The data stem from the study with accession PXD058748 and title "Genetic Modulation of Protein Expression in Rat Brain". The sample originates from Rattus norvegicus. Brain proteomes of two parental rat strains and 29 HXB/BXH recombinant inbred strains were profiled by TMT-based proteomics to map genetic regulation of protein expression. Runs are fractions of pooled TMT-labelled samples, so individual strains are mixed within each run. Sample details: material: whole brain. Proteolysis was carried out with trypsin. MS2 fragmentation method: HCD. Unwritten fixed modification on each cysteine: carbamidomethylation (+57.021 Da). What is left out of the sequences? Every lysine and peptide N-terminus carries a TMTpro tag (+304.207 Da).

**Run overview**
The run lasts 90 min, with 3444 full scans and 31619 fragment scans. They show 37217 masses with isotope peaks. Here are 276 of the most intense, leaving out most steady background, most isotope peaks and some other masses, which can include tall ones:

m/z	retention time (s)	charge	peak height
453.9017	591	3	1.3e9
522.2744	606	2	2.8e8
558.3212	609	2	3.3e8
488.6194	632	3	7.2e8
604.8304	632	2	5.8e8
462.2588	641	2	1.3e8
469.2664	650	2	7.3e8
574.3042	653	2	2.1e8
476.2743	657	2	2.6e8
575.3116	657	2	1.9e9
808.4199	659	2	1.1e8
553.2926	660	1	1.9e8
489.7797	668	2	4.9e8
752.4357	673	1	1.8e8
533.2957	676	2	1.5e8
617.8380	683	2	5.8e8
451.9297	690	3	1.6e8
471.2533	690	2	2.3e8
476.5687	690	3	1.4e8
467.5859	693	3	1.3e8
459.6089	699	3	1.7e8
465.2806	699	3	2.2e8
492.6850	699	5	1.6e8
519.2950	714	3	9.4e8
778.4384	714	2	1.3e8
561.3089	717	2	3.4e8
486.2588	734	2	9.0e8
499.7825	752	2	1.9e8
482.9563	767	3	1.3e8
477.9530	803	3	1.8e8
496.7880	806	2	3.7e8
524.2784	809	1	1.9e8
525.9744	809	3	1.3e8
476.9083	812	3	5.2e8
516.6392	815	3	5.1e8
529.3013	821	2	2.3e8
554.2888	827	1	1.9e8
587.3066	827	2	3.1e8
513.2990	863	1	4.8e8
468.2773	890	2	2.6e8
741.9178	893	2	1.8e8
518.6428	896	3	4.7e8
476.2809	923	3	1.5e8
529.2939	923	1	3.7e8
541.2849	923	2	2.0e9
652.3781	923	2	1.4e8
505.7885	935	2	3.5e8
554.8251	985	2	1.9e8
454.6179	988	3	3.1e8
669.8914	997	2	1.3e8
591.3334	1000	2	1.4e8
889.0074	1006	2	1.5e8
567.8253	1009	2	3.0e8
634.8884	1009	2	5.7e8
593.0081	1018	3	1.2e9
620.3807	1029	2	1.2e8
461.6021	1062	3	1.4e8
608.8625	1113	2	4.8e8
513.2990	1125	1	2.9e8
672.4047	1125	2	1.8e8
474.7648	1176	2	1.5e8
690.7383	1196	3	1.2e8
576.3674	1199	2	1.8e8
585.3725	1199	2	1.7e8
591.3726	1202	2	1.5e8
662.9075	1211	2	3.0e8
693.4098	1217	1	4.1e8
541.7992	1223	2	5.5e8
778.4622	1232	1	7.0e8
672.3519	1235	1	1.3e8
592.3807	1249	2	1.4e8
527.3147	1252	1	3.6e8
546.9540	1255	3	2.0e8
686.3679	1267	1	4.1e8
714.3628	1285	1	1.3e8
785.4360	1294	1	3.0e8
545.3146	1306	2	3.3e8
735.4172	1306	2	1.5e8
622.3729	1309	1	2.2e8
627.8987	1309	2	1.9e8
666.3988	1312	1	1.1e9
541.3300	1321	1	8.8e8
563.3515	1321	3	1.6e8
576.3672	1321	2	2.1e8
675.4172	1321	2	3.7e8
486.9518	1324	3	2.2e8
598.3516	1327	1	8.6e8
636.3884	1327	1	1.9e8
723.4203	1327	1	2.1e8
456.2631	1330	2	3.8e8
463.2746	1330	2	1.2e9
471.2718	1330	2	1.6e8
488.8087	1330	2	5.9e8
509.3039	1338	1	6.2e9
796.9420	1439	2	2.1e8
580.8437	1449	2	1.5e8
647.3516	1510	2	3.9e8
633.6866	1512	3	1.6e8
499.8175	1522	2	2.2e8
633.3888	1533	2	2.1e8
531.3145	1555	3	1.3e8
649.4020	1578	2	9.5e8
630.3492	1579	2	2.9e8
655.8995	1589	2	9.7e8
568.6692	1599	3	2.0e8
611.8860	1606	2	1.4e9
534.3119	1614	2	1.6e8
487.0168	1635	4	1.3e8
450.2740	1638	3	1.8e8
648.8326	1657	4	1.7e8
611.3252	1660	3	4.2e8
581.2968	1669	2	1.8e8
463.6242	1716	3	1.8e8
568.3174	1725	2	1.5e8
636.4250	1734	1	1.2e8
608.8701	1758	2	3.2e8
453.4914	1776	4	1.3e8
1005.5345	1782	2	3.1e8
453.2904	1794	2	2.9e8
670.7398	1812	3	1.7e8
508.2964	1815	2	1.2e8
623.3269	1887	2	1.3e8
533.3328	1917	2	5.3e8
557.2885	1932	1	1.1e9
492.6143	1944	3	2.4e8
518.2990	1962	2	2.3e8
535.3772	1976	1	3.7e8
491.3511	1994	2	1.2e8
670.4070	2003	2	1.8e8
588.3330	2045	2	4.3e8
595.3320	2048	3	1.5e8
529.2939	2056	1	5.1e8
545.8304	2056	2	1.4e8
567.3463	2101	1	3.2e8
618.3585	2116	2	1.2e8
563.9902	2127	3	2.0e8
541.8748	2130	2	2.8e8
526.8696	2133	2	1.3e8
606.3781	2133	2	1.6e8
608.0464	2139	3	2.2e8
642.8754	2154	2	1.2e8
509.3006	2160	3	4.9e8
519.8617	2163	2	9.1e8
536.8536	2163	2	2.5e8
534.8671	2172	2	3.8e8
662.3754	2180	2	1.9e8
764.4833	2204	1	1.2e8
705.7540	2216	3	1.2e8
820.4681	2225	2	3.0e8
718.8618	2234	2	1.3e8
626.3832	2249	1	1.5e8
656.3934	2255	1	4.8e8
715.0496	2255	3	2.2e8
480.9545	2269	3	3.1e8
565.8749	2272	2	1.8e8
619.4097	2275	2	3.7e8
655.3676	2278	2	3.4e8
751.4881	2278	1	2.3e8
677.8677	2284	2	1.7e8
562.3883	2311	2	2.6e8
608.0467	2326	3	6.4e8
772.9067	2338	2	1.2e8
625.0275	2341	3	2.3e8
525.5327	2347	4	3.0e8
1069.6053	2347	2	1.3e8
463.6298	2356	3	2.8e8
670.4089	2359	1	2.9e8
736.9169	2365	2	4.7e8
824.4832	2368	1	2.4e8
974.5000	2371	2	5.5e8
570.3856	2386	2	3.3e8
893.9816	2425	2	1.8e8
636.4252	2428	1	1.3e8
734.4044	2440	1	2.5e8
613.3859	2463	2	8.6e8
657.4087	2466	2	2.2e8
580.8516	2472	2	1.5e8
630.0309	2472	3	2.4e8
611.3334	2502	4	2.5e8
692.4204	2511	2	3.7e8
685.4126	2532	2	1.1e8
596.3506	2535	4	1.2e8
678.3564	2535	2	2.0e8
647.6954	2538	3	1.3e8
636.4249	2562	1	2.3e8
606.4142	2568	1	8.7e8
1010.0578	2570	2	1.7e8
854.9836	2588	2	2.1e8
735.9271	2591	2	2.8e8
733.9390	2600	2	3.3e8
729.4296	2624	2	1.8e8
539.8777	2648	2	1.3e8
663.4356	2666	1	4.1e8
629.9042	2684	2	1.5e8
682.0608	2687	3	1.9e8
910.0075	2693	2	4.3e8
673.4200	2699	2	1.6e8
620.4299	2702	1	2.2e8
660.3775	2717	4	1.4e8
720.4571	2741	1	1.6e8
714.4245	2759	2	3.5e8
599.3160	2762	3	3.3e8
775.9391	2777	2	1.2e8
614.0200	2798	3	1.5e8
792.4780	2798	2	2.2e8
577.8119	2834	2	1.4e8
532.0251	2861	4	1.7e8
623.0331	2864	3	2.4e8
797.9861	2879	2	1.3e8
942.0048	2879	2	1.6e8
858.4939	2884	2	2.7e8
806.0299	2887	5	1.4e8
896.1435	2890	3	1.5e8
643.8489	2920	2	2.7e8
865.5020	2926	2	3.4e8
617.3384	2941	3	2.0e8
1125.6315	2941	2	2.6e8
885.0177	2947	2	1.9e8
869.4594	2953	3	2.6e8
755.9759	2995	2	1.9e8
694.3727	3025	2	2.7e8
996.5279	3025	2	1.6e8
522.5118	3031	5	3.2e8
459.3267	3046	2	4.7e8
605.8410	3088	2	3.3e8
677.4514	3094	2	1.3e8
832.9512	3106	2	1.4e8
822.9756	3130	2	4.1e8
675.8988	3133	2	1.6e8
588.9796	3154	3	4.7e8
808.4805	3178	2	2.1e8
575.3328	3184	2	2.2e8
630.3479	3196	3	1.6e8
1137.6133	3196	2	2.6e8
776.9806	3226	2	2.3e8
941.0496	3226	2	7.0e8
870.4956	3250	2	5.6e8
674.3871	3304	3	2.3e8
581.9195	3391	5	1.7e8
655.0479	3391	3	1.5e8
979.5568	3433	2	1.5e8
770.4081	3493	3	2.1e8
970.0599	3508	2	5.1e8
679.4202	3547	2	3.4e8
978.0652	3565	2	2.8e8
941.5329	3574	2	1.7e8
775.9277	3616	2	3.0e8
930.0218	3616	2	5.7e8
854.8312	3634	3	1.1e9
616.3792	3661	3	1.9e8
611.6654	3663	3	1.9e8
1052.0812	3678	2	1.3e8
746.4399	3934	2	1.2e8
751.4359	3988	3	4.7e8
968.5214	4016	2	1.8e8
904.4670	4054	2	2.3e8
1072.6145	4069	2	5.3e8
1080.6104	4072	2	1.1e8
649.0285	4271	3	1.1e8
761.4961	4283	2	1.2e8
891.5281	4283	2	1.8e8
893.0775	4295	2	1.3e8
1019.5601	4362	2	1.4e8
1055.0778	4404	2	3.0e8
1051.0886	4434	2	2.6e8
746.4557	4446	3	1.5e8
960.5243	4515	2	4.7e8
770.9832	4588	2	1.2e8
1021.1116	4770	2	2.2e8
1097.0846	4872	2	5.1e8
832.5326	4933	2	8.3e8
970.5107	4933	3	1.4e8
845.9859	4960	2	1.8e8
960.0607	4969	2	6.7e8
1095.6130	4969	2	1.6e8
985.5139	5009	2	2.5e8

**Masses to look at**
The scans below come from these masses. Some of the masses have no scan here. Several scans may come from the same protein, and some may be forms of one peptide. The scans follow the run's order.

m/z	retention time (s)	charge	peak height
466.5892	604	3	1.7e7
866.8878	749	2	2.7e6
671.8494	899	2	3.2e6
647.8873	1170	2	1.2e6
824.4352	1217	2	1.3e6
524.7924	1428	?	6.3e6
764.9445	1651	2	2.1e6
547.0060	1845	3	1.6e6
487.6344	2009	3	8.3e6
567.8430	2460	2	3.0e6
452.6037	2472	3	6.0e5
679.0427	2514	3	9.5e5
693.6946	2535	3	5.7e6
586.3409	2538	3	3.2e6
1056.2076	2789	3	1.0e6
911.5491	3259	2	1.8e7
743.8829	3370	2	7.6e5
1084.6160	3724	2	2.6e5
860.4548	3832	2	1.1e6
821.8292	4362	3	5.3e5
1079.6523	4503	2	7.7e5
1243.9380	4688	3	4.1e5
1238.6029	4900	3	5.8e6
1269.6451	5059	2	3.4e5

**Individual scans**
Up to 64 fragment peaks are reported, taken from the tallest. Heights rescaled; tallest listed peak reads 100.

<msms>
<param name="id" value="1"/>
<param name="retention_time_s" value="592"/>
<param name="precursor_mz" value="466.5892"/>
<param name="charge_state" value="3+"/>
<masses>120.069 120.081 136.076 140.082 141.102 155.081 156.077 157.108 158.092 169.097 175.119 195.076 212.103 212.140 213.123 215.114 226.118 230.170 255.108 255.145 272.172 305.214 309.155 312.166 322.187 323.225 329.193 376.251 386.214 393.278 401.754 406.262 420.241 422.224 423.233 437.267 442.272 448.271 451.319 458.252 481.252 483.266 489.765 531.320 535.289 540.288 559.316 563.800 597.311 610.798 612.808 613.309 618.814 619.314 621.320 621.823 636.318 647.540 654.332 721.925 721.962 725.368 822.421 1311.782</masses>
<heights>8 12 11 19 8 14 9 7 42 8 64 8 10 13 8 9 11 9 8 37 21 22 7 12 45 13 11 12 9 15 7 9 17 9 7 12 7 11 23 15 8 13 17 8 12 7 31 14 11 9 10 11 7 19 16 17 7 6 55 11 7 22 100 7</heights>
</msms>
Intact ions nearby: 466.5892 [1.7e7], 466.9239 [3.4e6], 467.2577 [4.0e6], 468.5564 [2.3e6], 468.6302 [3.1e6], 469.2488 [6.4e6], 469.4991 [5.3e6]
Assignment: DRPAGGGPGGPR - very high, 99%
Protein: RING-type E3 ubiquitin transferase (Znrf2, A0ABK0LSC4)
Ion assignments: y_1 at 175.119, y_2 at 272.172, y_3 at 329.193, y_4 at 386.214, y_5 at 483.266, y_6 at 540.288, y_7 at 597.311, y_8 at 654.332, y_9 at 725.368, y_10 at 822.421, y_11++ at 489.765, b_1 at 420.241, b_7++ at 458.252, b_9++ at 535.289, b_10++ at 563.800, y_1-H2O at 157.108, y_1-NH3 at 158.092, y_2-NH3 at 255.145, y_3-NH3 at 312.166, y_11-NH3++ at 481.252, b_2-NH3 at 559.316, int PA-CO at 141.102, int GP at 155.081, int PA at 169.097, int GGP at 212.103, int PAG at 226.118, int PGGP at 309.155, whole tag at 305.214

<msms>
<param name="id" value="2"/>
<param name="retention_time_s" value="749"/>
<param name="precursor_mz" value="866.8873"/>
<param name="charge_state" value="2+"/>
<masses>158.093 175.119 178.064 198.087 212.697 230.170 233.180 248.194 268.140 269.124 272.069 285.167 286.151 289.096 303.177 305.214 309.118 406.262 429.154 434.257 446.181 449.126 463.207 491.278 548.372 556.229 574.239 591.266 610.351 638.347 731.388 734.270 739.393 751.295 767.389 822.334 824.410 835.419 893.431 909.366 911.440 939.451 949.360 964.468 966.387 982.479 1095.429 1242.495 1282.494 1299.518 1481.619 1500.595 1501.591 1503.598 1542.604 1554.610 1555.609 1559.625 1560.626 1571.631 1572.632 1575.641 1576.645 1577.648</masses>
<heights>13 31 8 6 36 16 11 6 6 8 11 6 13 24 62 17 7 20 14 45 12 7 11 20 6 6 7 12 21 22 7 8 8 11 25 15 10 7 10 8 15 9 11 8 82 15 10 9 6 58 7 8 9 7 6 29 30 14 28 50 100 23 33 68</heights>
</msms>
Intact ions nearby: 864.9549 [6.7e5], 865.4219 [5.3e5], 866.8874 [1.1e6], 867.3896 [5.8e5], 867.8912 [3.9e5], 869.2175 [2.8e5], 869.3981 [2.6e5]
Assignment: EGFEGSACQCQR - very high, 99%
Protein: Integrin beta (Itgb2, A0A9K3Y824)
Ion assignments: y_1 at 175.119, y_2 at 303.177, y_3 at 463.207, y_4 at 591.266, y_5 at 751.295, y_6 at 822.334, y_7 at 909.366, y_8 at 966.387, y_9 at 1095.429, y_10 at 1242.495, y_11 at 1299.518, b_1 at 434.257, b_2 at 491.278, b_3 at 638.347, b_4 at 767.389, b_5 at 824.410, b_6 at 911.440, b_7 at 982.479, y_1-NH3 at 158.093, y_2-H2O at 285.167, y_2-NH3 at 286.151, y_3-NH3 at 446.181, y_4-NH3 at 574.239, y_5-NH3 at 734.270, y_8-NH3 at 949.360, y_11-NH3 at 1282.494, b_6-H2O at 893.431, b_7-H2O at 964.468, a_1 at 406.262, a_3 at 610.351, a_4 at 739.393, int CQ at 289.096, int CQC at 449.126, whole tag at 305.214

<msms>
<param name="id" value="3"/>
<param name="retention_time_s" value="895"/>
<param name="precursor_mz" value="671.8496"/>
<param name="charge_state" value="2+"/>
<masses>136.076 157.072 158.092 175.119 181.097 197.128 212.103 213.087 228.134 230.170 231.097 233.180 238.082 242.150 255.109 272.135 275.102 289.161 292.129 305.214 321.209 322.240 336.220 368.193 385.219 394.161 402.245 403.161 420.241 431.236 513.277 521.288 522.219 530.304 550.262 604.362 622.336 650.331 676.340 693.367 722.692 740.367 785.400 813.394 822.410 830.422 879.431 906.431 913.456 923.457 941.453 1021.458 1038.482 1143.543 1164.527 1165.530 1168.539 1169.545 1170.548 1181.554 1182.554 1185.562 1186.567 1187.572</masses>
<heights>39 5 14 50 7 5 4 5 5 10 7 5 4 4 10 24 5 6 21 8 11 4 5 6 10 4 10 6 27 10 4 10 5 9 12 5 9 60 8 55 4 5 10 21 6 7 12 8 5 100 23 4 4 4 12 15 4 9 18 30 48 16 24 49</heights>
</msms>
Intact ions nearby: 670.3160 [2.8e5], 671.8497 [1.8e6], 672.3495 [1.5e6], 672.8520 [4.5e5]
Assignment: DTEYQLNR - very high, 99%
Protein: TBC1 domain containing kinase (Tbck, A0ABK0M685)
Ion assignments: y_1 at 175.119, y_2 at 289.161, y_3 at 402.245, y_4 at 530.304, y_5 at 693.367, y_6 at 822.410, y_7 at 923.457, b_1 at 420.241, b_2 at 521.288, b_3 at 650.331, b_4 at 813.394, b_5 at 941.453, y_1-NH3 at 158.092, y_2-NH3 at 272.135, y_3-NH3 at 385.219, y_4-NH3 at 513.277, y_5-NH3 at 676.340, y_7-NH3 at 906.431, a_3 at 622.336, a_4 at 785.400, a_5 at 913.456, int TE-H2O at 213.087, int LN at 228.134, int TE at 231.097, int QL at 242.150, int YQ at 292.129, int TEY at 394.161, int TEYQ at 522.219, immonium Y at 136.076, whole tag at 305.214

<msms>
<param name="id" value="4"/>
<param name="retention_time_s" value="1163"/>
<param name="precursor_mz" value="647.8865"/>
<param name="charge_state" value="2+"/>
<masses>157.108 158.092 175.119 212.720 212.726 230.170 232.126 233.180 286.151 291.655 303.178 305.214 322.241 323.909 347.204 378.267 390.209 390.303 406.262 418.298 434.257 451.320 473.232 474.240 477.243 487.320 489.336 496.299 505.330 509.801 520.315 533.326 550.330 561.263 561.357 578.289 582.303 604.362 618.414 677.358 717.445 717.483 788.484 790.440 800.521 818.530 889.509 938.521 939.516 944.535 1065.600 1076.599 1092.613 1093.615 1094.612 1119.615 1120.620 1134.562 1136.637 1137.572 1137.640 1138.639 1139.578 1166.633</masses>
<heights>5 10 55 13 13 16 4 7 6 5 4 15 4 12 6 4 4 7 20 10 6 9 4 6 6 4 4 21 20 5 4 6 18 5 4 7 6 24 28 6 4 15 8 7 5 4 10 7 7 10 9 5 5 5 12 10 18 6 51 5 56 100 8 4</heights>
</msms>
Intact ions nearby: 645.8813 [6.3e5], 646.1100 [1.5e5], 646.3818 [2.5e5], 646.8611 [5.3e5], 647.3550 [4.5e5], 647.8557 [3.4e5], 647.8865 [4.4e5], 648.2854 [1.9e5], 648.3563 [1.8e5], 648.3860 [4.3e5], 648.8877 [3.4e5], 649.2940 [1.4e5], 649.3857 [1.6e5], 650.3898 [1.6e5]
Assignment: TVIVTSSQR - very high, 99%
Protein: Phosphoenolpyruvate carboxykinase [GTP], mitochondrial (Pck2, F1LQJ7)
Ion assignments: y_1 at 175.119, y_2 at 303.178, y_3 at 390.209, y_4 at 477.243, y_5 at 578.289, y_6 at 677.358, y_7 at 790.440, y_8 at 889.509, b_1 at 406.262, b_2 at 505.330, b_3 at 618.414, b_4 at 717.483, b_5 at 818.530, y_1-H2O at 157.108, y_1-NH3 at 158.092, y_2-NH3 at 286.151, y_5-NH3 at 561.263, b_2-H2O at 487.320, b_5-H2O at 800.521, a_1 at 378.267, whole tag at 305.214

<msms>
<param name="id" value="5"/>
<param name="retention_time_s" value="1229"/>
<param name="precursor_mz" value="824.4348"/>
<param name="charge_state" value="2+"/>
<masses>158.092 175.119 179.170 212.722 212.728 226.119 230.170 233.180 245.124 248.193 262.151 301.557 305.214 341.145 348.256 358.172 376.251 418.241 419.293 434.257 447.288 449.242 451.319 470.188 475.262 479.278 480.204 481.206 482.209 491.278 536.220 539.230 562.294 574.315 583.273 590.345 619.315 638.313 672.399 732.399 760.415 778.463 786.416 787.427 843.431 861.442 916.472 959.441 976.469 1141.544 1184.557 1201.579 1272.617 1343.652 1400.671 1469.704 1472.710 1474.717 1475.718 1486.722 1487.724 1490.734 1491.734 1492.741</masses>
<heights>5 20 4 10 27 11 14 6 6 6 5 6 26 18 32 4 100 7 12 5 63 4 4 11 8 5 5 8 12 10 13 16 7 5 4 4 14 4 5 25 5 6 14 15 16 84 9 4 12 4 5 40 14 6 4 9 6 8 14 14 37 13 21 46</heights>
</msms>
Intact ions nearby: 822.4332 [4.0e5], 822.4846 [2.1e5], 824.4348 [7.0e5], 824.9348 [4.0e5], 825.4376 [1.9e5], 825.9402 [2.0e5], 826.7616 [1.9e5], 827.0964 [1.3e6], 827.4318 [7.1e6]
Assignment: AAPQDELGSGGVSR - very high, 99%
Protein: Calcium/calmodulin-dependent protein kinase kinase 2 (Camkk2, O88831)
Ion assignments: y_1 at 175.119, y_2 at 262.151, y_4 at 418.241, y_5 at 475.262, y_6 at 562.294, y_7 at 619.315, y_8 at 732.399, y_9 at 861.442, y_10 at 976.469, y_12 at 1201.579, y_13 at 1272.617, b_1 at 376.251, b_2 at 447.288, b_4 at 672.399, b_5 at 787.427, b_6 at 916.472, y_1-NH3 at 158.092, y_2-NH3 at 245.124, y_9-H2O at 843.431, y_10-NH3 at 959.441, y_12-NH3 at 1184.557, a_1 at 348.256, a_2 at 419.293, int PQ at 226.119, int PQD at 341.145, int PQDE at 470.188, int PQDEL at 583.273, whole tag at 305.214

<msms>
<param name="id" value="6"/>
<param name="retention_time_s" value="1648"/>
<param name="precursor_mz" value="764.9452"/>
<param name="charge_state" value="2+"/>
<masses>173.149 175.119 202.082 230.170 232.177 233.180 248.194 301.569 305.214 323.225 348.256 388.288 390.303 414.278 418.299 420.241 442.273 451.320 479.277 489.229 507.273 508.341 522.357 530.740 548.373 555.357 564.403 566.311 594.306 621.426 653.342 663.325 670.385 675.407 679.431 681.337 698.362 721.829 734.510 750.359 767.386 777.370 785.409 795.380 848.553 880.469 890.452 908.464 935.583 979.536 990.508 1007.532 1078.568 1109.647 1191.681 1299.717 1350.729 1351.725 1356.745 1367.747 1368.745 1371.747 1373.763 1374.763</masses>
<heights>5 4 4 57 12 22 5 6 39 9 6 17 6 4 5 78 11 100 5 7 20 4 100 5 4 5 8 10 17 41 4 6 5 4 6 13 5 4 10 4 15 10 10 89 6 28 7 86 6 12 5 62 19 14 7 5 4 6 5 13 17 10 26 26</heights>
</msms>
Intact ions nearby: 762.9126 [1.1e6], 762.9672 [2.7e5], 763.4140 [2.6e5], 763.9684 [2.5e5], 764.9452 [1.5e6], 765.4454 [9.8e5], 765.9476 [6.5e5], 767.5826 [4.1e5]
Assignment: DSSSNLVAK - very high, 99%
Protein: non-specific serine/threonine protein kinase (Pak6, A0ABK0LCF1)
Ion assignments: y_1 at 451.320, y_2 at 522.357, y_3 at 621.426, y_4 at 734.510, y_5 at 848.553, y_6 at 935.583, y_8 at 1109.647, b_1 at 420.241, b_2 at 507.273, b_3 at 594.306, b_4 at 681.337, b_5 at 795.380, b_6 at 908.464, b_7 at 1007.532, b_8 at 1078.568, b_4-H2O at 663.325, b_5-H2O at 777.370, b_6-H2O at 890.452, b_7-NH3 at 990.508, a_2 at 479.277, a_3 at 566.311, a_4 at 653.342, a_5 at 767.386, a_6 at 880.469, a_7 at 979.536, int SN at 202.082, whole tag at 305.214

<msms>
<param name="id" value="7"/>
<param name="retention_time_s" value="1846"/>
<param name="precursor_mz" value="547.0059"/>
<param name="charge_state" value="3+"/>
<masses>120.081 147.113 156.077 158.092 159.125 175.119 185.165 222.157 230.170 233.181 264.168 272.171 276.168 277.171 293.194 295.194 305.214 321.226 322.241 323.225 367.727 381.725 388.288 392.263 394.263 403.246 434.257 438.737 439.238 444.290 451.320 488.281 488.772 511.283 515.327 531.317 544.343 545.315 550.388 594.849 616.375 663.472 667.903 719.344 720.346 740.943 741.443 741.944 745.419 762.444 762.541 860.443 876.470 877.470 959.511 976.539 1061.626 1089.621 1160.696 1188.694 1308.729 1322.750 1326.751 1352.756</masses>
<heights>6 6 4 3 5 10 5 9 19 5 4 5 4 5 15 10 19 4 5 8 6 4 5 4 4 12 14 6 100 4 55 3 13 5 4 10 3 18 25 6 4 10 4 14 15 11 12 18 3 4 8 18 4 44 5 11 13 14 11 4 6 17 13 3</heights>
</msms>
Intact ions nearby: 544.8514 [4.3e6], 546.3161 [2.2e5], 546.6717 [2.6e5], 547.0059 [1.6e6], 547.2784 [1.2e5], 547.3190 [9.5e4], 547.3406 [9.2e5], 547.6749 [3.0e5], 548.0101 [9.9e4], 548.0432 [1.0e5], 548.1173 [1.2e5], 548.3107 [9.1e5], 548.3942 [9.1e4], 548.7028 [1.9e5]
Assignment: RATEDVLVK - very high, 99%
Protein: Calsyntenin-1 (Clstn1, Q6Q0N0)
Ion assignments: y_1 at 451.320, y_2 at 550.388, y_3 at 663.472, y_4 at 762.541, b_4 at 762.444, b_4++ at 381.725, b_5 at 877.470, b_5++ at 439.238, b_6 at 976.539, b_6++ at 488.772, b_7 at 1089.621, b_7++ at 545.315, b_8 at 1188.694, b_8++ at 594.849, b_2-NH3 at 515.327, b_3-NH3 at 616.375, b_4-NH3 at 745.419, b_5-NH3 at 860.443, b_6-NH3 at 959.511, a_7 at 1061.626, a_8 at 1160.696, whole tag at 305.214

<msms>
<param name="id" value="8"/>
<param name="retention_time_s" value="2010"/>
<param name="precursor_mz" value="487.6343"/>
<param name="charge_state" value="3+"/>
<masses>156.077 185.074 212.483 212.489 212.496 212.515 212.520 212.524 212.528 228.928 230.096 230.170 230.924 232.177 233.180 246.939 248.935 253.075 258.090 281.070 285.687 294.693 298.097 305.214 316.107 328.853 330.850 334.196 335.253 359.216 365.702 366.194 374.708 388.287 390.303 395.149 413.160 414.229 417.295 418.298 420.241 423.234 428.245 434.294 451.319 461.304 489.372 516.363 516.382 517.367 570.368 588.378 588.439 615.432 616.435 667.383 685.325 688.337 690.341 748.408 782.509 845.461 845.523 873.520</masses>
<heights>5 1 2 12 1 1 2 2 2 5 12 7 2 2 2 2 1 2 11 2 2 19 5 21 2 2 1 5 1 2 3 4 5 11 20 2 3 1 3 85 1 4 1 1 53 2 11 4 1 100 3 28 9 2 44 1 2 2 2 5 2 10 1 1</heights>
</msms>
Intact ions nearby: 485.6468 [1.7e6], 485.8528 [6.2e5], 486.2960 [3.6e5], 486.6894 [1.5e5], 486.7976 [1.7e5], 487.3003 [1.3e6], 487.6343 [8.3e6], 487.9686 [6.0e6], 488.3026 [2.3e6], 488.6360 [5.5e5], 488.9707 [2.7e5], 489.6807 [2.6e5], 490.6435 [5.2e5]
Assignment: LVVPCHK - very high, 99%
Protein: Tyrosine-protein kinase Fyn (Fyn, Q62844)
Ion assignments: y_1 at 451.319, y_2 at 588.378, y_2++ at 294.693, y_3 at 748.408, y_3++ at 374.708, y_4 at 845.461, y_4++ at 423.234, b_1 at 418.298, b_2 at 517.367, b_3 at 616.435, b_5 at 873.520, y_1-NH3 at 434.294, y_2-H2O at 570.368, y_3-NH3++ at 366.194, a_1 at 390.303, a_2 at 489.372, a_3 at 588.439, a_5 at 845.523, int PC-CO at 230.096, int PC at 258.090, int CH at 298.097, int PCH at 395.149, whole tag at 305.214

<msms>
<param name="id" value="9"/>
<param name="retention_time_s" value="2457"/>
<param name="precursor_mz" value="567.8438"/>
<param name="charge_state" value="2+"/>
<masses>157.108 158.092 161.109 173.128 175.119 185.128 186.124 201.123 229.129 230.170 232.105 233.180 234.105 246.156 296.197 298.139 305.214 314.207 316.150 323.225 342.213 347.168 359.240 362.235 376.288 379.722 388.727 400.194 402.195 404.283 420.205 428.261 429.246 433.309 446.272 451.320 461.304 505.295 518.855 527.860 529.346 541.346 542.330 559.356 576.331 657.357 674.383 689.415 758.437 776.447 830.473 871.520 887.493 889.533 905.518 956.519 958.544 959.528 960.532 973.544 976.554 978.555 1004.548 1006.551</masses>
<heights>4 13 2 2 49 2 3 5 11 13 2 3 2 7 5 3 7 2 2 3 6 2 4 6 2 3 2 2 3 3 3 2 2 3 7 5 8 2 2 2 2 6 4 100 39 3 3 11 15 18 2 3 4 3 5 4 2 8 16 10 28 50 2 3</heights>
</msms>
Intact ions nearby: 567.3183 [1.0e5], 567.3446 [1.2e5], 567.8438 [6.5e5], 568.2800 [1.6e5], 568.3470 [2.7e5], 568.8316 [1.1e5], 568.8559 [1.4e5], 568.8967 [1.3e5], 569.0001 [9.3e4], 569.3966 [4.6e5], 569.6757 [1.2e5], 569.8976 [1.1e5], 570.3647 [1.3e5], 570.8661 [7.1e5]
Assignment: GVDLSLAR - very high, 99%
Protein: Calcium/calmodulin-dependent protein kinase kinase 2 (Camkk2, O88831)
Ion assignments: y_1 at 175.119, y_2 at 246.156, y_3 at 359.240, y_4 at 446.272, y_5 at 559.356, y_6 at 674.383, b_1 at 362.235, b_2 at 461.304, b_3 at 576.331, b_4 at 689.415, b_5 at 776.447, b_6 at 889.533, y_1-H2O at 157.108, y_1-NH3 at 158.092, y_2-NH3 at 229.129, y_3-NH3 at 342.213, y_4-H2O at 428.261, y_4-NH3 at 429.246, y_5-H2O at 541.346, y_5-NH3 at 542.330, y_6-NH3 at 657.357, b_5-H2O at 758.437, b_6-H2O at 871.520, a_2 at 433.309, int LS-CO at 173.128, int LA at 185.128, int LS at 201.123, int LSL-H2O at 296.197, int DLS-H2O at 298.139, int LSL at 314.207, int DLS at 316.150, whole tag at 305.214

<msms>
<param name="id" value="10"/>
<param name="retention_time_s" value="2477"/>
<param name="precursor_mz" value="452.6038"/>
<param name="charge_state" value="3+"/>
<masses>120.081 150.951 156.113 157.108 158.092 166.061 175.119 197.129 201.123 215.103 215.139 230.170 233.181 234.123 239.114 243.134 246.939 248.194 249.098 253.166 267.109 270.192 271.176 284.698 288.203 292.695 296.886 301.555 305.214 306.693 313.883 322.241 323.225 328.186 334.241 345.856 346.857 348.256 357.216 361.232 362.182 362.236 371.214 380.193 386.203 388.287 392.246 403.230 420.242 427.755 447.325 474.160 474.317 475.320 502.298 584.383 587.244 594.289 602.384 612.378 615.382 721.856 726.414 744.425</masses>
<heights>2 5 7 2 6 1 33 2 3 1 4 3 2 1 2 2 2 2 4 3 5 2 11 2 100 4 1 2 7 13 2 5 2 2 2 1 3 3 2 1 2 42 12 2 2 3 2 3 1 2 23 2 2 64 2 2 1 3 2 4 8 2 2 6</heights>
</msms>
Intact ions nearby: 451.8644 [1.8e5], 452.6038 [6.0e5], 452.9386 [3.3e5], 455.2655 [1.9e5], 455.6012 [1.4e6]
Assignment: GIHELVDIR - very high, 99%
Protein: Bromodomain containing 8 (Brd8, A0A8I6ATL0)
Ion assignments: y_1 at 175.119, y_2 at 288.203, y_3 at 403.230, y_4 at 502.298, y_5 at 615.382, y_6 at 744.425, b_1 at 362.236, b_2 at 475.320, b_3 at 612.378, b_3++ at 306.693, b_4++ at 371.214, b_5++ at 427.755, y_1-H2O at 157.108, y_1-NH3 at 158.092, y_2-H2O at 270.192, y_2-NH3 at 271.176, y_3-NH3 at 386.203, y_6-H2O at 726.414, a_1 at 334.241, a_2 at 447.325, a_3 at 584.383, int VD at 215.103, int EL-CO at 215.139, int HE-CO at 239.114, int EL at 243.134, int HE-H2O at 249.098, int HE at 267.109, int LVD at 328.186, int IHE-H2O at 362.182, int IHE at 380.193, whole tag at 305.214

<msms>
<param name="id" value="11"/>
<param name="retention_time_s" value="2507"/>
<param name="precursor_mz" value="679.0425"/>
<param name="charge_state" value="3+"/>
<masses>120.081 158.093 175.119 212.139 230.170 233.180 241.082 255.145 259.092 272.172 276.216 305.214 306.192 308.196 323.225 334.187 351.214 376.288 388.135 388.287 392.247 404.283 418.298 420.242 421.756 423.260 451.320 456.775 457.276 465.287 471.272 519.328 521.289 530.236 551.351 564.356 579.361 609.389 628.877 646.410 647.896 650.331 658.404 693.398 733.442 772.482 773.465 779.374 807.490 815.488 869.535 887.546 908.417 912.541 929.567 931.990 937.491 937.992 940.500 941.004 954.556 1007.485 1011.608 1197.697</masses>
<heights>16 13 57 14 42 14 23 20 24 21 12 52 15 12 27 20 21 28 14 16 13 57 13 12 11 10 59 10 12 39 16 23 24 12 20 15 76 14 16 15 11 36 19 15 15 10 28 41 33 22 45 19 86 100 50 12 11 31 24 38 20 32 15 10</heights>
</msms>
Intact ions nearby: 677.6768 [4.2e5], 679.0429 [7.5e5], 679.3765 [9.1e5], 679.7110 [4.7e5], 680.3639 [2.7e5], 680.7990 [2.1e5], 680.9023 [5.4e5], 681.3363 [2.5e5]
Assignment: SEEEEVVPPRPPLPR - very high, 99%
Protein: Pleckstrin homology domain containing A5 (Plekha5, E9PTG5)
Ion assignments: y_1 at 175.119, y_2 at 272.172, y_5 at 579.361, y_8 at 929.567, y_8++ at 465.287, y_10++ at 564.356, y_11++ at 628.877, y_12++ at 693.398, b_1 at 392.247, b_2 at 521.289, b_3 at 650.331, b_4 at 779.374, b_5 at 908.417, b_6 at 1007.485, y_1-NH3 at 158.093, y_2-NH3 at 255.145, y_7-NH3 at 815.488, y_8-NH3 at 912.541, y_8-NH3++ at 456.775, y_9-NH3 at 1011.608, int EE-H2O at 241.082, int EE at 259.092, int PPL at 308.196, int PPR at 351.214, int EEE at 388.135, int PPRPPL at 658.404, whole tag at 305.214, y_8-NH3++ isotope at 457.276

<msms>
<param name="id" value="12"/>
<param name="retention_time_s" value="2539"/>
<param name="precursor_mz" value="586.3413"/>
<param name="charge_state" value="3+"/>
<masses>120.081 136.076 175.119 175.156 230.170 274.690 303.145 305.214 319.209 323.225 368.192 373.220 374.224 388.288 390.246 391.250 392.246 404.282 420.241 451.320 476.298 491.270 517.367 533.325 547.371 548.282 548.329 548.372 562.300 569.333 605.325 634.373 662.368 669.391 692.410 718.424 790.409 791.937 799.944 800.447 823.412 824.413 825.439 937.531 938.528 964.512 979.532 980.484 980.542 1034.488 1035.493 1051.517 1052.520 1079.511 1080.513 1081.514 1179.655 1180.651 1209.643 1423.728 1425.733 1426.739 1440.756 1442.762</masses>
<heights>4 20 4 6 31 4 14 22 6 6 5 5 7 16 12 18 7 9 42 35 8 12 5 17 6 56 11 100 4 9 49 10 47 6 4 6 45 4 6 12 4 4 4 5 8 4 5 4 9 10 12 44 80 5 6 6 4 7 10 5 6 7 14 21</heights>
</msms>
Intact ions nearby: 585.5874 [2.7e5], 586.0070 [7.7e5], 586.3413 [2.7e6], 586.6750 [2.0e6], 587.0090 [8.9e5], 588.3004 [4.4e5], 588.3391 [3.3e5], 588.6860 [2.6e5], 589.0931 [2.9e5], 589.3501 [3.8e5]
Assignment: DLEYRLDPK - very high, 99%
Protein: Unconventional myosin-Va (Myo5a, Q9QYF3)
Ion assignments: y_1 at 451.320, y_2 at 548.372, y_2++ at 274.690, y_6++ at 548.329, y_8++ at 669.391, b_1 at 420.241, b_2 at 533.325, b_3 at 662.368, b_5++ at 491.270, b_7 at 1209.643, b_7++ at 605.325, b_5-NH3 at 964.512, a_1 at 392.246, a_3 at 634.373, int YRLD at 548.282, int LEYR at 562.300, immonium Y at 136.076, whole tag at 305.214

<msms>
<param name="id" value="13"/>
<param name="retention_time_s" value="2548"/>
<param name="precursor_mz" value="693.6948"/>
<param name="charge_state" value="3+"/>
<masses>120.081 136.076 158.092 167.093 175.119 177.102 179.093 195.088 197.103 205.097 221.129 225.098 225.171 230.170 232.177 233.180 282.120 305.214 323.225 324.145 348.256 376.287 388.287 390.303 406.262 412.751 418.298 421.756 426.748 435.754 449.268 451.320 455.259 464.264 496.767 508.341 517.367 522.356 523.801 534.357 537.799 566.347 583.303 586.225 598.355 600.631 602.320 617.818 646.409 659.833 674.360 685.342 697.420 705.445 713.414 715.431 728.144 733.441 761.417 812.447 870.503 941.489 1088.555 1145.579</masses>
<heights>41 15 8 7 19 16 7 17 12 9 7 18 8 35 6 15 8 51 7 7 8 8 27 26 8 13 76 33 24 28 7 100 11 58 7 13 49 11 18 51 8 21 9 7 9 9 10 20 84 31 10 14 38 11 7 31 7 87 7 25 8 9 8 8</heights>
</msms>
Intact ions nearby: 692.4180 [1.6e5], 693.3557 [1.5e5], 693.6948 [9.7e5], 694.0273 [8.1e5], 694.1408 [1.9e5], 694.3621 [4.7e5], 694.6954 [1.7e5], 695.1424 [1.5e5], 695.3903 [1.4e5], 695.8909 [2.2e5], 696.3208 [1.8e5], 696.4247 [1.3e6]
Assignment: LVESHGFEDYM[Oxidation]K - very high, 99%
Protein: Fatty acid-binding protein 5 (Fabp5, P55053)
Ion assignments: y_1 at 451.320, y_2 at 598.355, y_3 at 761.417, b_1 at 418.298, b_2 at 517.367, b_3 at 646.409, b_4 at 733.441, b_5 at 870.503, b_5++ at 435.754, b_6++ at 464.264, b_7++ at 537.799, b_8++ at 602.320, b_9++ at 659.833, y_2-CH4SO at 534.357, y_3-CH4SO at 697.420, y_4-CH4SO at 812.447, y_5-CH4SO at 941.489, y_6-CH4SO at 1088.555, y_7-CH4SO at 1145.579, b_4-H2O at 715.431, b_5-H2O++ at 426.748, b_6-H2O++ at 455.259, a_1 at 390.303, a_4 at 705.445, int HG-CO at 167.093, int GF-CO at 177.102, int HG at 195.088, int SH-CO at 197.103, int GF at 205.097, int SH at 225.098, int SHG at 282.120, immonium F at 120.081, immonium Y at 136.076, whole tag at 305.214

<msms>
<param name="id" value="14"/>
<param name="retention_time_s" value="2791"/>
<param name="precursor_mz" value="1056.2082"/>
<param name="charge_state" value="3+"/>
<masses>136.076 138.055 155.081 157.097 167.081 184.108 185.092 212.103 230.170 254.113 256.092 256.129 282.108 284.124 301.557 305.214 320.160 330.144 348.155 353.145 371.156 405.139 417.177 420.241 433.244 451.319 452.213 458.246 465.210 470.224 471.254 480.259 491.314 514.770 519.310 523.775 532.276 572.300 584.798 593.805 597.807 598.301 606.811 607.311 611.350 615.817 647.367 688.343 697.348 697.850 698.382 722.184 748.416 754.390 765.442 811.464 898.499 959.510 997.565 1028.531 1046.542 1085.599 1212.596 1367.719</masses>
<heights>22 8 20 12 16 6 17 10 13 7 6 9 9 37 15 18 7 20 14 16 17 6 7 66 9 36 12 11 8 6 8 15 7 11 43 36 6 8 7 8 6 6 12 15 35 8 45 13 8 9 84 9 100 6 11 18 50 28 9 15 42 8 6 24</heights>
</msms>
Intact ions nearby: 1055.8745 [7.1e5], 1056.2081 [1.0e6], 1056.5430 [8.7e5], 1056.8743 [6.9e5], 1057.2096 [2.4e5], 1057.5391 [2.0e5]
Assignment: DVQM[Oxidation]TQSPSYLAASPGESVSISCK - high, 90%
Protein: Ig kappa chain V region S211 (P01681)
Ion assignments: y_1 at 451.319, y_2 at 611.350, y_3 at 698.382, y_4 at 811.464, y_5 at 898.499, y_6 at 997.565, y_10 at 1367.719, b_1 at 420.241, b_2 at 519.310, b_3 at 647.367, y_12-H2O++ at 754.390, b_6-CH4SO at 959.510, b_7-CH4SO at 1046.542, a_2 at 491.314, int ASP at 256.129, int PGE at 284.124, int PSY-H2O at 330.144, int PSY at 348.155, int SPGE at 371.156, int PGESV at 470.224, int PSYLA at 532.276, immonium Y at 136.076, whole tag at 305.214

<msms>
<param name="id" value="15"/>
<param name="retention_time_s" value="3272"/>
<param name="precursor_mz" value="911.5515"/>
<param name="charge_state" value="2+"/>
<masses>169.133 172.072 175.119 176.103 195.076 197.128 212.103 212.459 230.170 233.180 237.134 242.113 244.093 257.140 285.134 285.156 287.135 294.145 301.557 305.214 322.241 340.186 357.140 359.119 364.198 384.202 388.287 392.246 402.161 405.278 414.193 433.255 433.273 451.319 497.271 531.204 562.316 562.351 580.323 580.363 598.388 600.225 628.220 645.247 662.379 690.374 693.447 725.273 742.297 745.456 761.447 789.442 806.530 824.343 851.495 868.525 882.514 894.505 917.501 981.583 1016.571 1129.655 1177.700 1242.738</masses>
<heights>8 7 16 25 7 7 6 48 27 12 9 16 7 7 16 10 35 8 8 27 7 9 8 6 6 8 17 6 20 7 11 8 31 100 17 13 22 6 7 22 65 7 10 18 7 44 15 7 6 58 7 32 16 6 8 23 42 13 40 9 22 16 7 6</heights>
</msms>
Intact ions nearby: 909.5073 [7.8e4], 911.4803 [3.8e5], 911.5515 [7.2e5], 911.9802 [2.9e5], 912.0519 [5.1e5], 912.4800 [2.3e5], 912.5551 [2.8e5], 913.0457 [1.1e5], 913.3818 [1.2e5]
Assignment: QEQVQVLIEK - very high, 99%
Protein: 1-phosphatidylinositol 4,5-bisphosphate phosphodiesterase beta-1 (Plcb1, P10687)
Ion assignments: y_1 at 451.319, y_2 at 580.363, y_3 at 693.447, y_4 at 806.530, b_1 at 433.273, b_2 at 562.316, b_3 at 690.374, b_4 at 789.442, b_5 at 917.501, b_6 at 1016.571, b_7 at 1129.655, b_8 at 1242.738, y_2-H2O at 562.351, a_1 at 405.278, a_3 at 662.379, a_4 at 761.447, whole tag at 305.214

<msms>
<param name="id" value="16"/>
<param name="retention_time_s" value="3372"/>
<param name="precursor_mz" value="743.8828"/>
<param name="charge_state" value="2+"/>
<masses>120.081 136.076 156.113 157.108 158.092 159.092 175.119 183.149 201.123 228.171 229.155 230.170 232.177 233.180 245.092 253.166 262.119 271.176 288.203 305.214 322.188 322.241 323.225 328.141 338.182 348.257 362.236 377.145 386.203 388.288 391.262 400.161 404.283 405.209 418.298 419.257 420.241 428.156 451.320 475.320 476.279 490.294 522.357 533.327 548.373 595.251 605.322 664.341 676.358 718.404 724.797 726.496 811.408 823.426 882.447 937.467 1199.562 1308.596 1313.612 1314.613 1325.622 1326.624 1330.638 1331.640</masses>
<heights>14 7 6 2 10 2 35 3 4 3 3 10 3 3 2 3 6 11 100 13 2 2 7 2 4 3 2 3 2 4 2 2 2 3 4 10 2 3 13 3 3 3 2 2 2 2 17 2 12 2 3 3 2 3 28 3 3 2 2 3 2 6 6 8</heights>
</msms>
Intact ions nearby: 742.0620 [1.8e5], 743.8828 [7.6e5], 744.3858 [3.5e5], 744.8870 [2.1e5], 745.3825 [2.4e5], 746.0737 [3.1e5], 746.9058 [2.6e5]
Assignment: NADAFNFDLR - very high, 99%
Protein: Contactin associated protein family member 3 (Cntnap3, D4AA49)
Ion assignments: y_1 at 175.119, y_2 at 288.203, y_5 at 664.341, y_6 at 811.408, y_7 at 882.447, b_1 at 419.257, b_2 at 490.294, b_3 at 605.322, b_4 at 676.358, b_5 at 823.426, b_6 at 937.467, b_8 at 1199.562, y_1-H2O at 157.108, y_1-NH3 at 158.092, y_2-NH3 at 271.176, y_3-NH3 at 386.203, a_1 at 391.262, int FN at 262.119, int NFD at 377.145, immonium F at 120.081, whole tag at 305.214

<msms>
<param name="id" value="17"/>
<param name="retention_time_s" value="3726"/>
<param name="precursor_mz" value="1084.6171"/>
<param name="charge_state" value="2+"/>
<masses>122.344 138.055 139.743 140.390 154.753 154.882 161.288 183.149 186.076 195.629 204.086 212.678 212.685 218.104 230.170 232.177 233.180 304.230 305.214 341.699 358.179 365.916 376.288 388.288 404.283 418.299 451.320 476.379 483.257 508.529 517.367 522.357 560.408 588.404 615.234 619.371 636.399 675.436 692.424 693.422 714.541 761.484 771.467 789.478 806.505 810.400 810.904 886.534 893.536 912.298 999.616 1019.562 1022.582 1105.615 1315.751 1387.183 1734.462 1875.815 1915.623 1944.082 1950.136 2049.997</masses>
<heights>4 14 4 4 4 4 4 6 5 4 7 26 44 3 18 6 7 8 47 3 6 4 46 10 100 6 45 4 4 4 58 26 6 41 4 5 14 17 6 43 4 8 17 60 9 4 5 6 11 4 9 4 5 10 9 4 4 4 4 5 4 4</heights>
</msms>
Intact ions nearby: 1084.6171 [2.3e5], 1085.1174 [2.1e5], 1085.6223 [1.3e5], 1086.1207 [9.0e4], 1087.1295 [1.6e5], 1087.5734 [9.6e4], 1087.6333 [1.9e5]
Assignment: VLASNPIM[Oxidation]ESIGNAK - very high, 99%
Protein: Unconventional myosin-Va (Myo5a, Q9QYF3)
Ion assignments: y_1 at 451.320, y_2 at 522.357, y_3 at 636.399, y_4 at 693.422, y_5 at 806.505, y_6 at 893.536, y_7 at 1022.582, b_1 at 404.283, b_2 at 517.367, b_3 at 588.404, b_4 at 675.436, b_5 at 789.478, b_6 at 886.534, b_7 at 999.616, y_3-NH3 at 619.371, y_8-CH4SO at 1105.615, y_10-CH4SO at 1315.751, b_5-H2O at 771.467, a_1 at 376.288, a_3 at 560.408, a_5 at 761.484, int PIM[Oxidation] at 358.179, whole tag at 305.214

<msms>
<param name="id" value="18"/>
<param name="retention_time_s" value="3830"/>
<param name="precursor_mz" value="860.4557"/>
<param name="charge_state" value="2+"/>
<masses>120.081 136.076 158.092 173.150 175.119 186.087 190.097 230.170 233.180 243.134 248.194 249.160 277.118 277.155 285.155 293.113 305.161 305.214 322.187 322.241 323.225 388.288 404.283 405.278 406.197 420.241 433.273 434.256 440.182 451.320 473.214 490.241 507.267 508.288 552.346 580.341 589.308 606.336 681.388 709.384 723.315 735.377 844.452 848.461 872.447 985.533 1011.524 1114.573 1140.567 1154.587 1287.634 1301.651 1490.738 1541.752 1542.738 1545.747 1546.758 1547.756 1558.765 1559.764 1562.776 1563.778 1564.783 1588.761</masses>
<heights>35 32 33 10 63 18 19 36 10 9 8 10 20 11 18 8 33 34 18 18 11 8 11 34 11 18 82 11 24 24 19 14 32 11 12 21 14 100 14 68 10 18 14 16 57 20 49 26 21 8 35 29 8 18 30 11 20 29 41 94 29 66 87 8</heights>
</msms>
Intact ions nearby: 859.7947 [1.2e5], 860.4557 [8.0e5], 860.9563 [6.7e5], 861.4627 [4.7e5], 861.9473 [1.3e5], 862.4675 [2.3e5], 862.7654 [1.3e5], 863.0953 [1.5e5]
Assignment: QFEYIEVGQFR - very high, 99%
Protein: Huntingtin (Htt, P51111)
Ion assignments: y_1 at 175.119, y_2 at 322.187, y_4 at 507.267, y_5 at 606.336, y_6 at 735.377, y_7 at 848.461, y_8 at 1011.524, y_9 at 1140.567, y_10 at 1287.634, b_1 at 433.273, b_2 at 580.341, b_3 at 709.384, b_4 at 872.447, b_5 at 985.533, b_6 at 1114.573, y_1-NH3 at 158.092, y_2-NH3 at 305.161, y_4-NH3 at 490.241, y_5-NH3 at 589.308, a_1 at 405.278, a_2 at 552.346, a_3 at 681.388, a_4 at 844.452, int GQ at 186.087, int IE at 243.134, int YI-CO at 249.160, int FE at 277.118, int YI at 277.155, int VGQ at 285.155, int EY at 293.113, int EYI at 406.197, int FEY at 440.182, immonium F at 120.081, immonium Y at 136.076, whole tag at 305.214

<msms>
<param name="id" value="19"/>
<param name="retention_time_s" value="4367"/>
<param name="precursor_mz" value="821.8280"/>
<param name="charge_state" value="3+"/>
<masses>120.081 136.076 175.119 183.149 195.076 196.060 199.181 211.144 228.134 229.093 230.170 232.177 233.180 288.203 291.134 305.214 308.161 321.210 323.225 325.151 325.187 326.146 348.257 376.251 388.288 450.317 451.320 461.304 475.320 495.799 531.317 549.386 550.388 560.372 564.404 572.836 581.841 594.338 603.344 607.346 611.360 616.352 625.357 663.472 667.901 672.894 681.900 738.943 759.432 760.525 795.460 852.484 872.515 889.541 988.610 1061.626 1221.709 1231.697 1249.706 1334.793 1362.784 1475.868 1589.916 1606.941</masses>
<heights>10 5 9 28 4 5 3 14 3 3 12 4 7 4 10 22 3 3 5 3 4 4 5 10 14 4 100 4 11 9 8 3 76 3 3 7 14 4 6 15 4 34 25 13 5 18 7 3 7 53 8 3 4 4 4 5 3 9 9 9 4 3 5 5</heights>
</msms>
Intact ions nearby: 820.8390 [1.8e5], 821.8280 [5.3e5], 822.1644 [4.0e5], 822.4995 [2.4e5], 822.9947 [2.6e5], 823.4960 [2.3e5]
Assignment: RESVLTATSILNNPIVK - very high, 99%
Protein: DBIRD complex subunit ZNF326 (Zfp326, A0ABK0LL74)
Ion assignments: y_1 at 451.320, y_2 at 550.388, y_3 at 663.472, y_4 at 760.525, y_6 at 988.610, b_5 at 889.541, b_6++ at 495.799, b_7 at 1061.626, b_7++ at 531.317, b_8++ at 581.841, b_9 at 1249.706, b_9++ at 625.357, b_10 at 1362.784, b_10++ at 681.900, b_11 at 1475.868, b_12 at 1589.916, b_12++ at 795.460, b_13++ at 852.484, b_4-NH3 at 759.432, b_5-NH3 at 872.515, b_8-H2O++ at 572.836, b_9-H2O at 1231.697, b_9-H2O++ at 616.352, b_10-H2O++ at 672.894, a_9 at 1221.709, a_10 at 1334.793, int PI-CO at 183.149, int PI at 211.144, int LN at 228.134, int NN at 229.093, int NPI at 325.187, int NNP at 326.146, whole tag at 305.214

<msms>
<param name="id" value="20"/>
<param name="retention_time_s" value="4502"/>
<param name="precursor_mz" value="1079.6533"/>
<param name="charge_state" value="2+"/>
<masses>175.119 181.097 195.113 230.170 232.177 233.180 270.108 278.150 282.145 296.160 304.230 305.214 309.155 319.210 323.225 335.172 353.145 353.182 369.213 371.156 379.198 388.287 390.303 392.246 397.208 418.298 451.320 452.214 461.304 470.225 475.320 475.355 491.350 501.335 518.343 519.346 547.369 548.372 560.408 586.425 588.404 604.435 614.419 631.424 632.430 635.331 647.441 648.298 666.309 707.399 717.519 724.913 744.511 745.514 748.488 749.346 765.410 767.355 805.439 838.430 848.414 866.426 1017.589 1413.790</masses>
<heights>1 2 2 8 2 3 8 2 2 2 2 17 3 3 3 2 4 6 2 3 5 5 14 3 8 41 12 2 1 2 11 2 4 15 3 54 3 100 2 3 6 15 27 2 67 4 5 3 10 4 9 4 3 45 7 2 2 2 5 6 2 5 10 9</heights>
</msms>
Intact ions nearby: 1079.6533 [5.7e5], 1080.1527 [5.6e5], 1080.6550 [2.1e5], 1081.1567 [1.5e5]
Assignment: LTLLPPTTPGDTVPK - very high, 99%
Protein: Mannosyl-oligosaccharide glucosidase (Mogs, O88941)
Ion assignments: y_1 at 451.320, y_2 at 548.372, y_3 at 647.441, y_4 at 748.488, y_7 at 1017.589, y_11 at 1413.790, y_11++ at 707.399, b_1 at 418.298, b_2 at 519.346, b_3 at 632.430, b_4 at 745.514, b_2-H2O at 501.335, b_3-H2O at 614.419, a_1 at 390.303, a_2 at 491.350, a_3 at 604.435, a_4 at 717.519, int PP at 195.113, int PGD at 270.108, int PPT-H2O at 278.150, int PPT at 296.160, int TPGD at 371.156, int PPTT at 397.208, int PGDTV at 470.225, whole tag at 305.214

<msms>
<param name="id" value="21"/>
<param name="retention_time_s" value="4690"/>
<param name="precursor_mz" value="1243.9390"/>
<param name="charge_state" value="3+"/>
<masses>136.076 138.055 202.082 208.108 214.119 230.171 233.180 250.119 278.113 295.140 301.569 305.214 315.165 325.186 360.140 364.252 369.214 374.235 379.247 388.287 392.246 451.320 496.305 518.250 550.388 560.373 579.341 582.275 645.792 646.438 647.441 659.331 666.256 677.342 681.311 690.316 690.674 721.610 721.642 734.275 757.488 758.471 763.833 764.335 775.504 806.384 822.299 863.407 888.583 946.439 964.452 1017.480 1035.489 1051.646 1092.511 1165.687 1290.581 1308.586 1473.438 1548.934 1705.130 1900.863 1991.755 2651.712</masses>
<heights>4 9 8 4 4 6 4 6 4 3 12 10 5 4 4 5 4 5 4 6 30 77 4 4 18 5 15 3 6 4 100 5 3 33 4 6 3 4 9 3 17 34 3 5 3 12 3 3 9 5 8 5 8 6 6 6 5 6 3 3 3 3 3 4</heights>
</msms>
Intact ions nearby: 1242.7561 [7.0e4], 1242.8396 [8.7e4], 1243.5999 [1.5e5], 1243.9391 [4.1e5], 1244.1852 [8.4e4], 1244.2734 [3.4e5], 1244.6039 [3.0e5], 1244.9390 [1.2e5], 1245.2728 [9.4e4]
Assignment: SSM[Oxidation]DEGTAGSEAM[Oxidation]ATEEMSNLVNYIQPVK - very low, 35%; SSMDEGTAGSEAM[Oxidation]ATEEM[Oxidation]SNLVNYIQPVK - very low, 30%; SSM[Oxidation]DEGTAGSEAMATEEM[Oxidation]SNLVNYIQPVK - very low, 25%
Same sequence; the site is what is uncertain.
Protein: 1-phosphatidylinositol 4,5-bisphosphate phosphodiesterase beta-1 (Plcb1, P10687)
Ion assignments (top candidate): y_1 at 451.320, y_2 at 550.388, y_3 at 647.441, y_4 at 775.504, y_5 at 888.583, y_6 at 1051.646, y_7 at 1165.687, y_26+++ at 1035.489, b_1 at 392.246, y_4-H2O at 757.488, y_4-NH3 at 758.471, b_4-CH4SO at 677.342, b_5-CH4SO at 806.384, b_6-CH4SO at 863.407, b_7-CH4SO at 964.452, b_9-CH4SO at 1092.511, b_11-CH4SO at 1308.586, a_1 at 364.252, int SN at 202.082, int VN at 214.119, int NY-CO at 250.119, int NY at 278.113, int SNL at 315.165, int QPV at 325.186, int TEE at 360.140, immonium Y at 136.076, whole tag at 305.214

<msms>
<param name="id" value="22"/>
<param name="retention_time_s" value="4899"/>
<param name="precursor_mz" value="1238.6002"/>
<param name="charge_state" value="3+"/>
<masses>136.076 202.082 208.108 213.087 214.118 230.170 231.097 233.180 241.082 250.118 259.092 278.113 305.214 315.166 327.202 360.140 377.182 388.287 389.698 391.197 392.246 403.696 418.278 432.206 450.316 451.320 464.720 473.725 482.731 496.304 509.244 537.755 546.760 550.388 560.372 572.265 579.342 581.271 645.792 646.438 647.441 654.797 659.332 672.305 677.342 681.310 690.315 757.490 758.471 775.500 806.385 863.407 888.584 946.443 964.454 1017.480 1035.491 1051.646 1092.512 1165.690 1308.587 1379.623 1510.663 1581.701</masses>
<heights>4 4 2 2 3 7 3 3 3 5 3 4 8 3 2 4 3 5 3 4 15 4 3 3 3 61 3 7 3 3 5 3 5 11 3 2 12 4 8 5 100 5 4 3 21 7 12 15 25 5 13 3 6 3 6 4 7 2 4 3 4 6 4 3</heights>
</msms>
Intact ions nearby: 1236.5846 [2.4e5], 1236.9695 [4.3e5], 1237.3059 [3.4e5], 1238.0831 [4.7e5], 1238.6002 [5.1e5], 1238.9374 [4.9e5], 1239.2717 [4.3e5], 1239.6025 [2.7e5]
Assignment: SSM[Oxidation]DEGTAGSEAMATEEMSNLVNYIQPVK - very low, 35%; SSMDEGTAGSEAM[Oxidation]ATEEMSNLVNYIQPVK - very low, 30%; SSMDEGTAGSEAMATEEM[Oxidation]SNLVNYIQPVK - very low, 25%
Same sequence; the site is what is uncertain.
Protein: 1-phosphatidylinositol 4,5-bisphosphate phosphodiesterase beta-1 (Plcb1, P10687)
Ion assignments (top candidate): y_1 at 451.320, y_2 at 550.388, y_3 at 647.441, y_4 at 775.500, y_5 at 888.584, y_6 at 1051.646, y_7 at 1165.690, b_1 at 392.246, y_4-H2O at 757.490, y_4-NH3 at 758.471, b_4-CH4SO at 677.342, b_5-CH4SO at 806.385, b_6-CH4SO at 863.407, b_7-CH4SO at 964.454, b_8-CH4SO at 1035.491, b_9-CH4SO at 1092.512, b_11-CH4SO at 1308.587, b_12-CH4SO at 1379.623, b_13-CH4SO at 1510.663, b_14-CH4SO at 1581.701, int SN at 202.082, int TE-H2O at 213.087, int VN at 214.118, int TE at 231.097, int EE-H2O at 241.082, int NY-CO at 250.118, int EE at 259.092, int NY at 278.113, int SNL at 315.166, int NLV at 327.202, int TEE at 360.140, int VNY at 377.182, int NYI at 391.197, immonium Y at 136.076, whole tag at 305.214

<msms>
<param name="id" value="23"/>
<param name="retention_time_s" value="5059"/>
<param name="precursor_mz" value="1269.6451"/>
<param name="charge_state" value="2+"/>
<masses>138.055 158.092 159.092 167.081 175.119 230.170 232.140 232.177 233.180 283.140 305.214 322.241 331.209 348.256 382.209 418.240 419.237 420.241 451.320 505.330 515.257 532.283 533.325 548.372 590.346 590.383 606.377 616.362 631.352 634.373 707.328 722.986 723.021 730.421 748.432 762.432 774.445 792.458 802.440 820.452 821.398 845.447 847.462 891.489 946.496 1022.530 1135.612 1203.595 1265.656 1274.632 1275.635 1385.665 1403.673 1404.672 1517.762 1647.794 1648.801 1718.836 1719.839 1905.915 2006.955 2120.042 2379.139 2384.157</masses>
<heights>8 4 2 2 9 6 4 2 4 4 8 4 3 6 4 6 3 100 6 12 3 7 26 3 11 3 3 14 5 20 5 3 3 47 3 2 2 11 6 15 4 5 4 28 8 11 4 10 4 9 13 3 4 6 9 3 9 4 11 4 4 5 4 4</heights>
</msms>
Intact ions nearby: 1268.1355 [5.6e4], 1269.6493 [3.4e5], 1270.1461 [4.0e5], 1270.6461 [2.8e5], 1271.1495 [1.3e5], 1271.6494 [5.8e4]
Assignment: DITWAMLEAGAETDVVNSVGR - very high, 99%
Protein: Ankyrin repeat and MYND domain containing 2 (Ankmy2, A0ABK0LW01)
Ion assignments: y_1 at 175.119, y_2 at 232.140, y_3 at 331.209, y_4 at 418.240, y_5 at 532.283, y_6 at 631.352, y_7 at 730.421, y_8 at 845.447, y_9 at 946.496, y_12 at 1203.595, y_13 at 1274.632, y_14 at 1403.673, y_16 at 1647.794, y_17 at 1718.836, b_1 at 420.241, b_2 at 533.325, b_3 at 634.373, b_4 at 820.452, b_5 at 891.489, b_6 at 1022.530, b_7 at 1135.612, y_1-NH3 at 158.092, y_5-NH3 at 515.257, y_14-H2O at 1385.665, b_3-H2O at 616.362, b_4-H2O at 802.440, a_2 at 505.330, a_3 at 606.377, a_4 at 792.458, immonium W at 159.092, whole tag at 305.214, y_13 isotope at 1275.635, y_14 isotope at 1404.672

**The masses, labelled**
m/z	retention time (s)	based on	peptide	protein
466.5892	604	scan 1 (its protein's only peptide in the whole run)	DRPAGGGPGGPR	Znrf2 (rests on one peptide)
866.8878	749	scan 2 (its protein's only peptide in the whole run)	EGFEGSACQCQR	Itgb2 (rests on one peptide)
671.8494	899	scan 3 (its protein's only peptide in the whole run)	DTEYQLNR	Tbck (rests on one peptide)
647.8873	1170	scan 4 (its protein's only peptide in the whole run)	TVIVTSSQR	Pck2 (rests on one peptide)
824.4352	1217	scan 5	AAPQDELGSGGVSR	Camkk2
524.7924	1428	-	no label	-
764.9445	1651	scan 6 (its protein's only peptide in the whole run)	DSSSNLVAK	Pak6 (rests on one peptide)
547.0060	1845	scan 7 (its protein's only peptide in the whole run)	RATEDVLVK	Clstn1 (rests on one peptide)
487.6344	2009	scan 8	LVVPCHK	Fyn
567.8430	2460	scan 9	GVDLSLAR	Camkk2
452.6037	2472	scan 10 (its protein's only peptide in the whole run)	GIHELVDIR	Brd8 (rests on one peptide)
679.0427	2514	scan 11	SEEEEVVPPRPPLPR	Plekha5
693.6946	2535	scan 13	LVESHGFEDYM[Oxidation]K	Fabp5
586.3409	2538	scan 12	DLEYRLDPK	Myo5a
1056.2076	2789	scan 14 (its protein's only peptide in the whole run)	DVQM[Oxidation]TQSPSYLAASPGESVSISCK	Ig kappa chain V region S211 (P01681) (rests on one peptide)
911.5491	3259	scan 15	QEQVQVLIEK	Plcb1
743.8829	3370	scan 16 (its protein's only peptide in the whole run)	NADAFNFDLR	Cntnap3 (rests on one peptide)
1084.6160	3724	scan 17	VLASNPIM[Oxidation]ESIGNAK	Myo5a
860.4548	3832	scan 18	QFEYIEVGQFR	Htt
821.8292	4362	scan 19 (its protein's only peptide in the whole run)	RESVLTATSILNNPIVK	Zfp326 (rests on one peptide)
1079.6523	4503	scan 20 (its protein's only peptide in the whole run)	LTLLPPTTPGDTVPK	Mogs (rests on one peptide)
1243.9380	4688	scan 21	SSM[Oxidation]DEGTAGSEAM[Oxidation]ATEEMSNLVNYIQPVK (site uncertain)	Plcb1
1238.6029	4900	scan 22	SSM[Oxidation]DEGTAGSEAMATEEMSNLVNYIQPVK (site uncertain)	Plcb1
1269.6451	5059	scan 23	DITWAMLEAGAETDVVNSVGR	Ankmy2

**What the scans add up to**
- Scans 5 and 9: 2 peptides of Calcium/calmodulin-dependent protein kinase kinase 2 (Camkk2, O88831). These scans cover residues 14-27 and 62-69 of its 587 residues.
- Scans 12 and 17: 2 peptides of Unconventional myosin-Va (Myo5a, Q9QYF3). These scans cover residues 47-55 and 196-210 of its 1828 residues.
- Scans 15, 21 and 22: 2 peptides of 1-phosphatidylinositol 4,5-bisphosphate phosphodiesterase beta-1 (Plcb1, P10687). These scans cover residues 268-277 and 523-551 of its 1216 residues.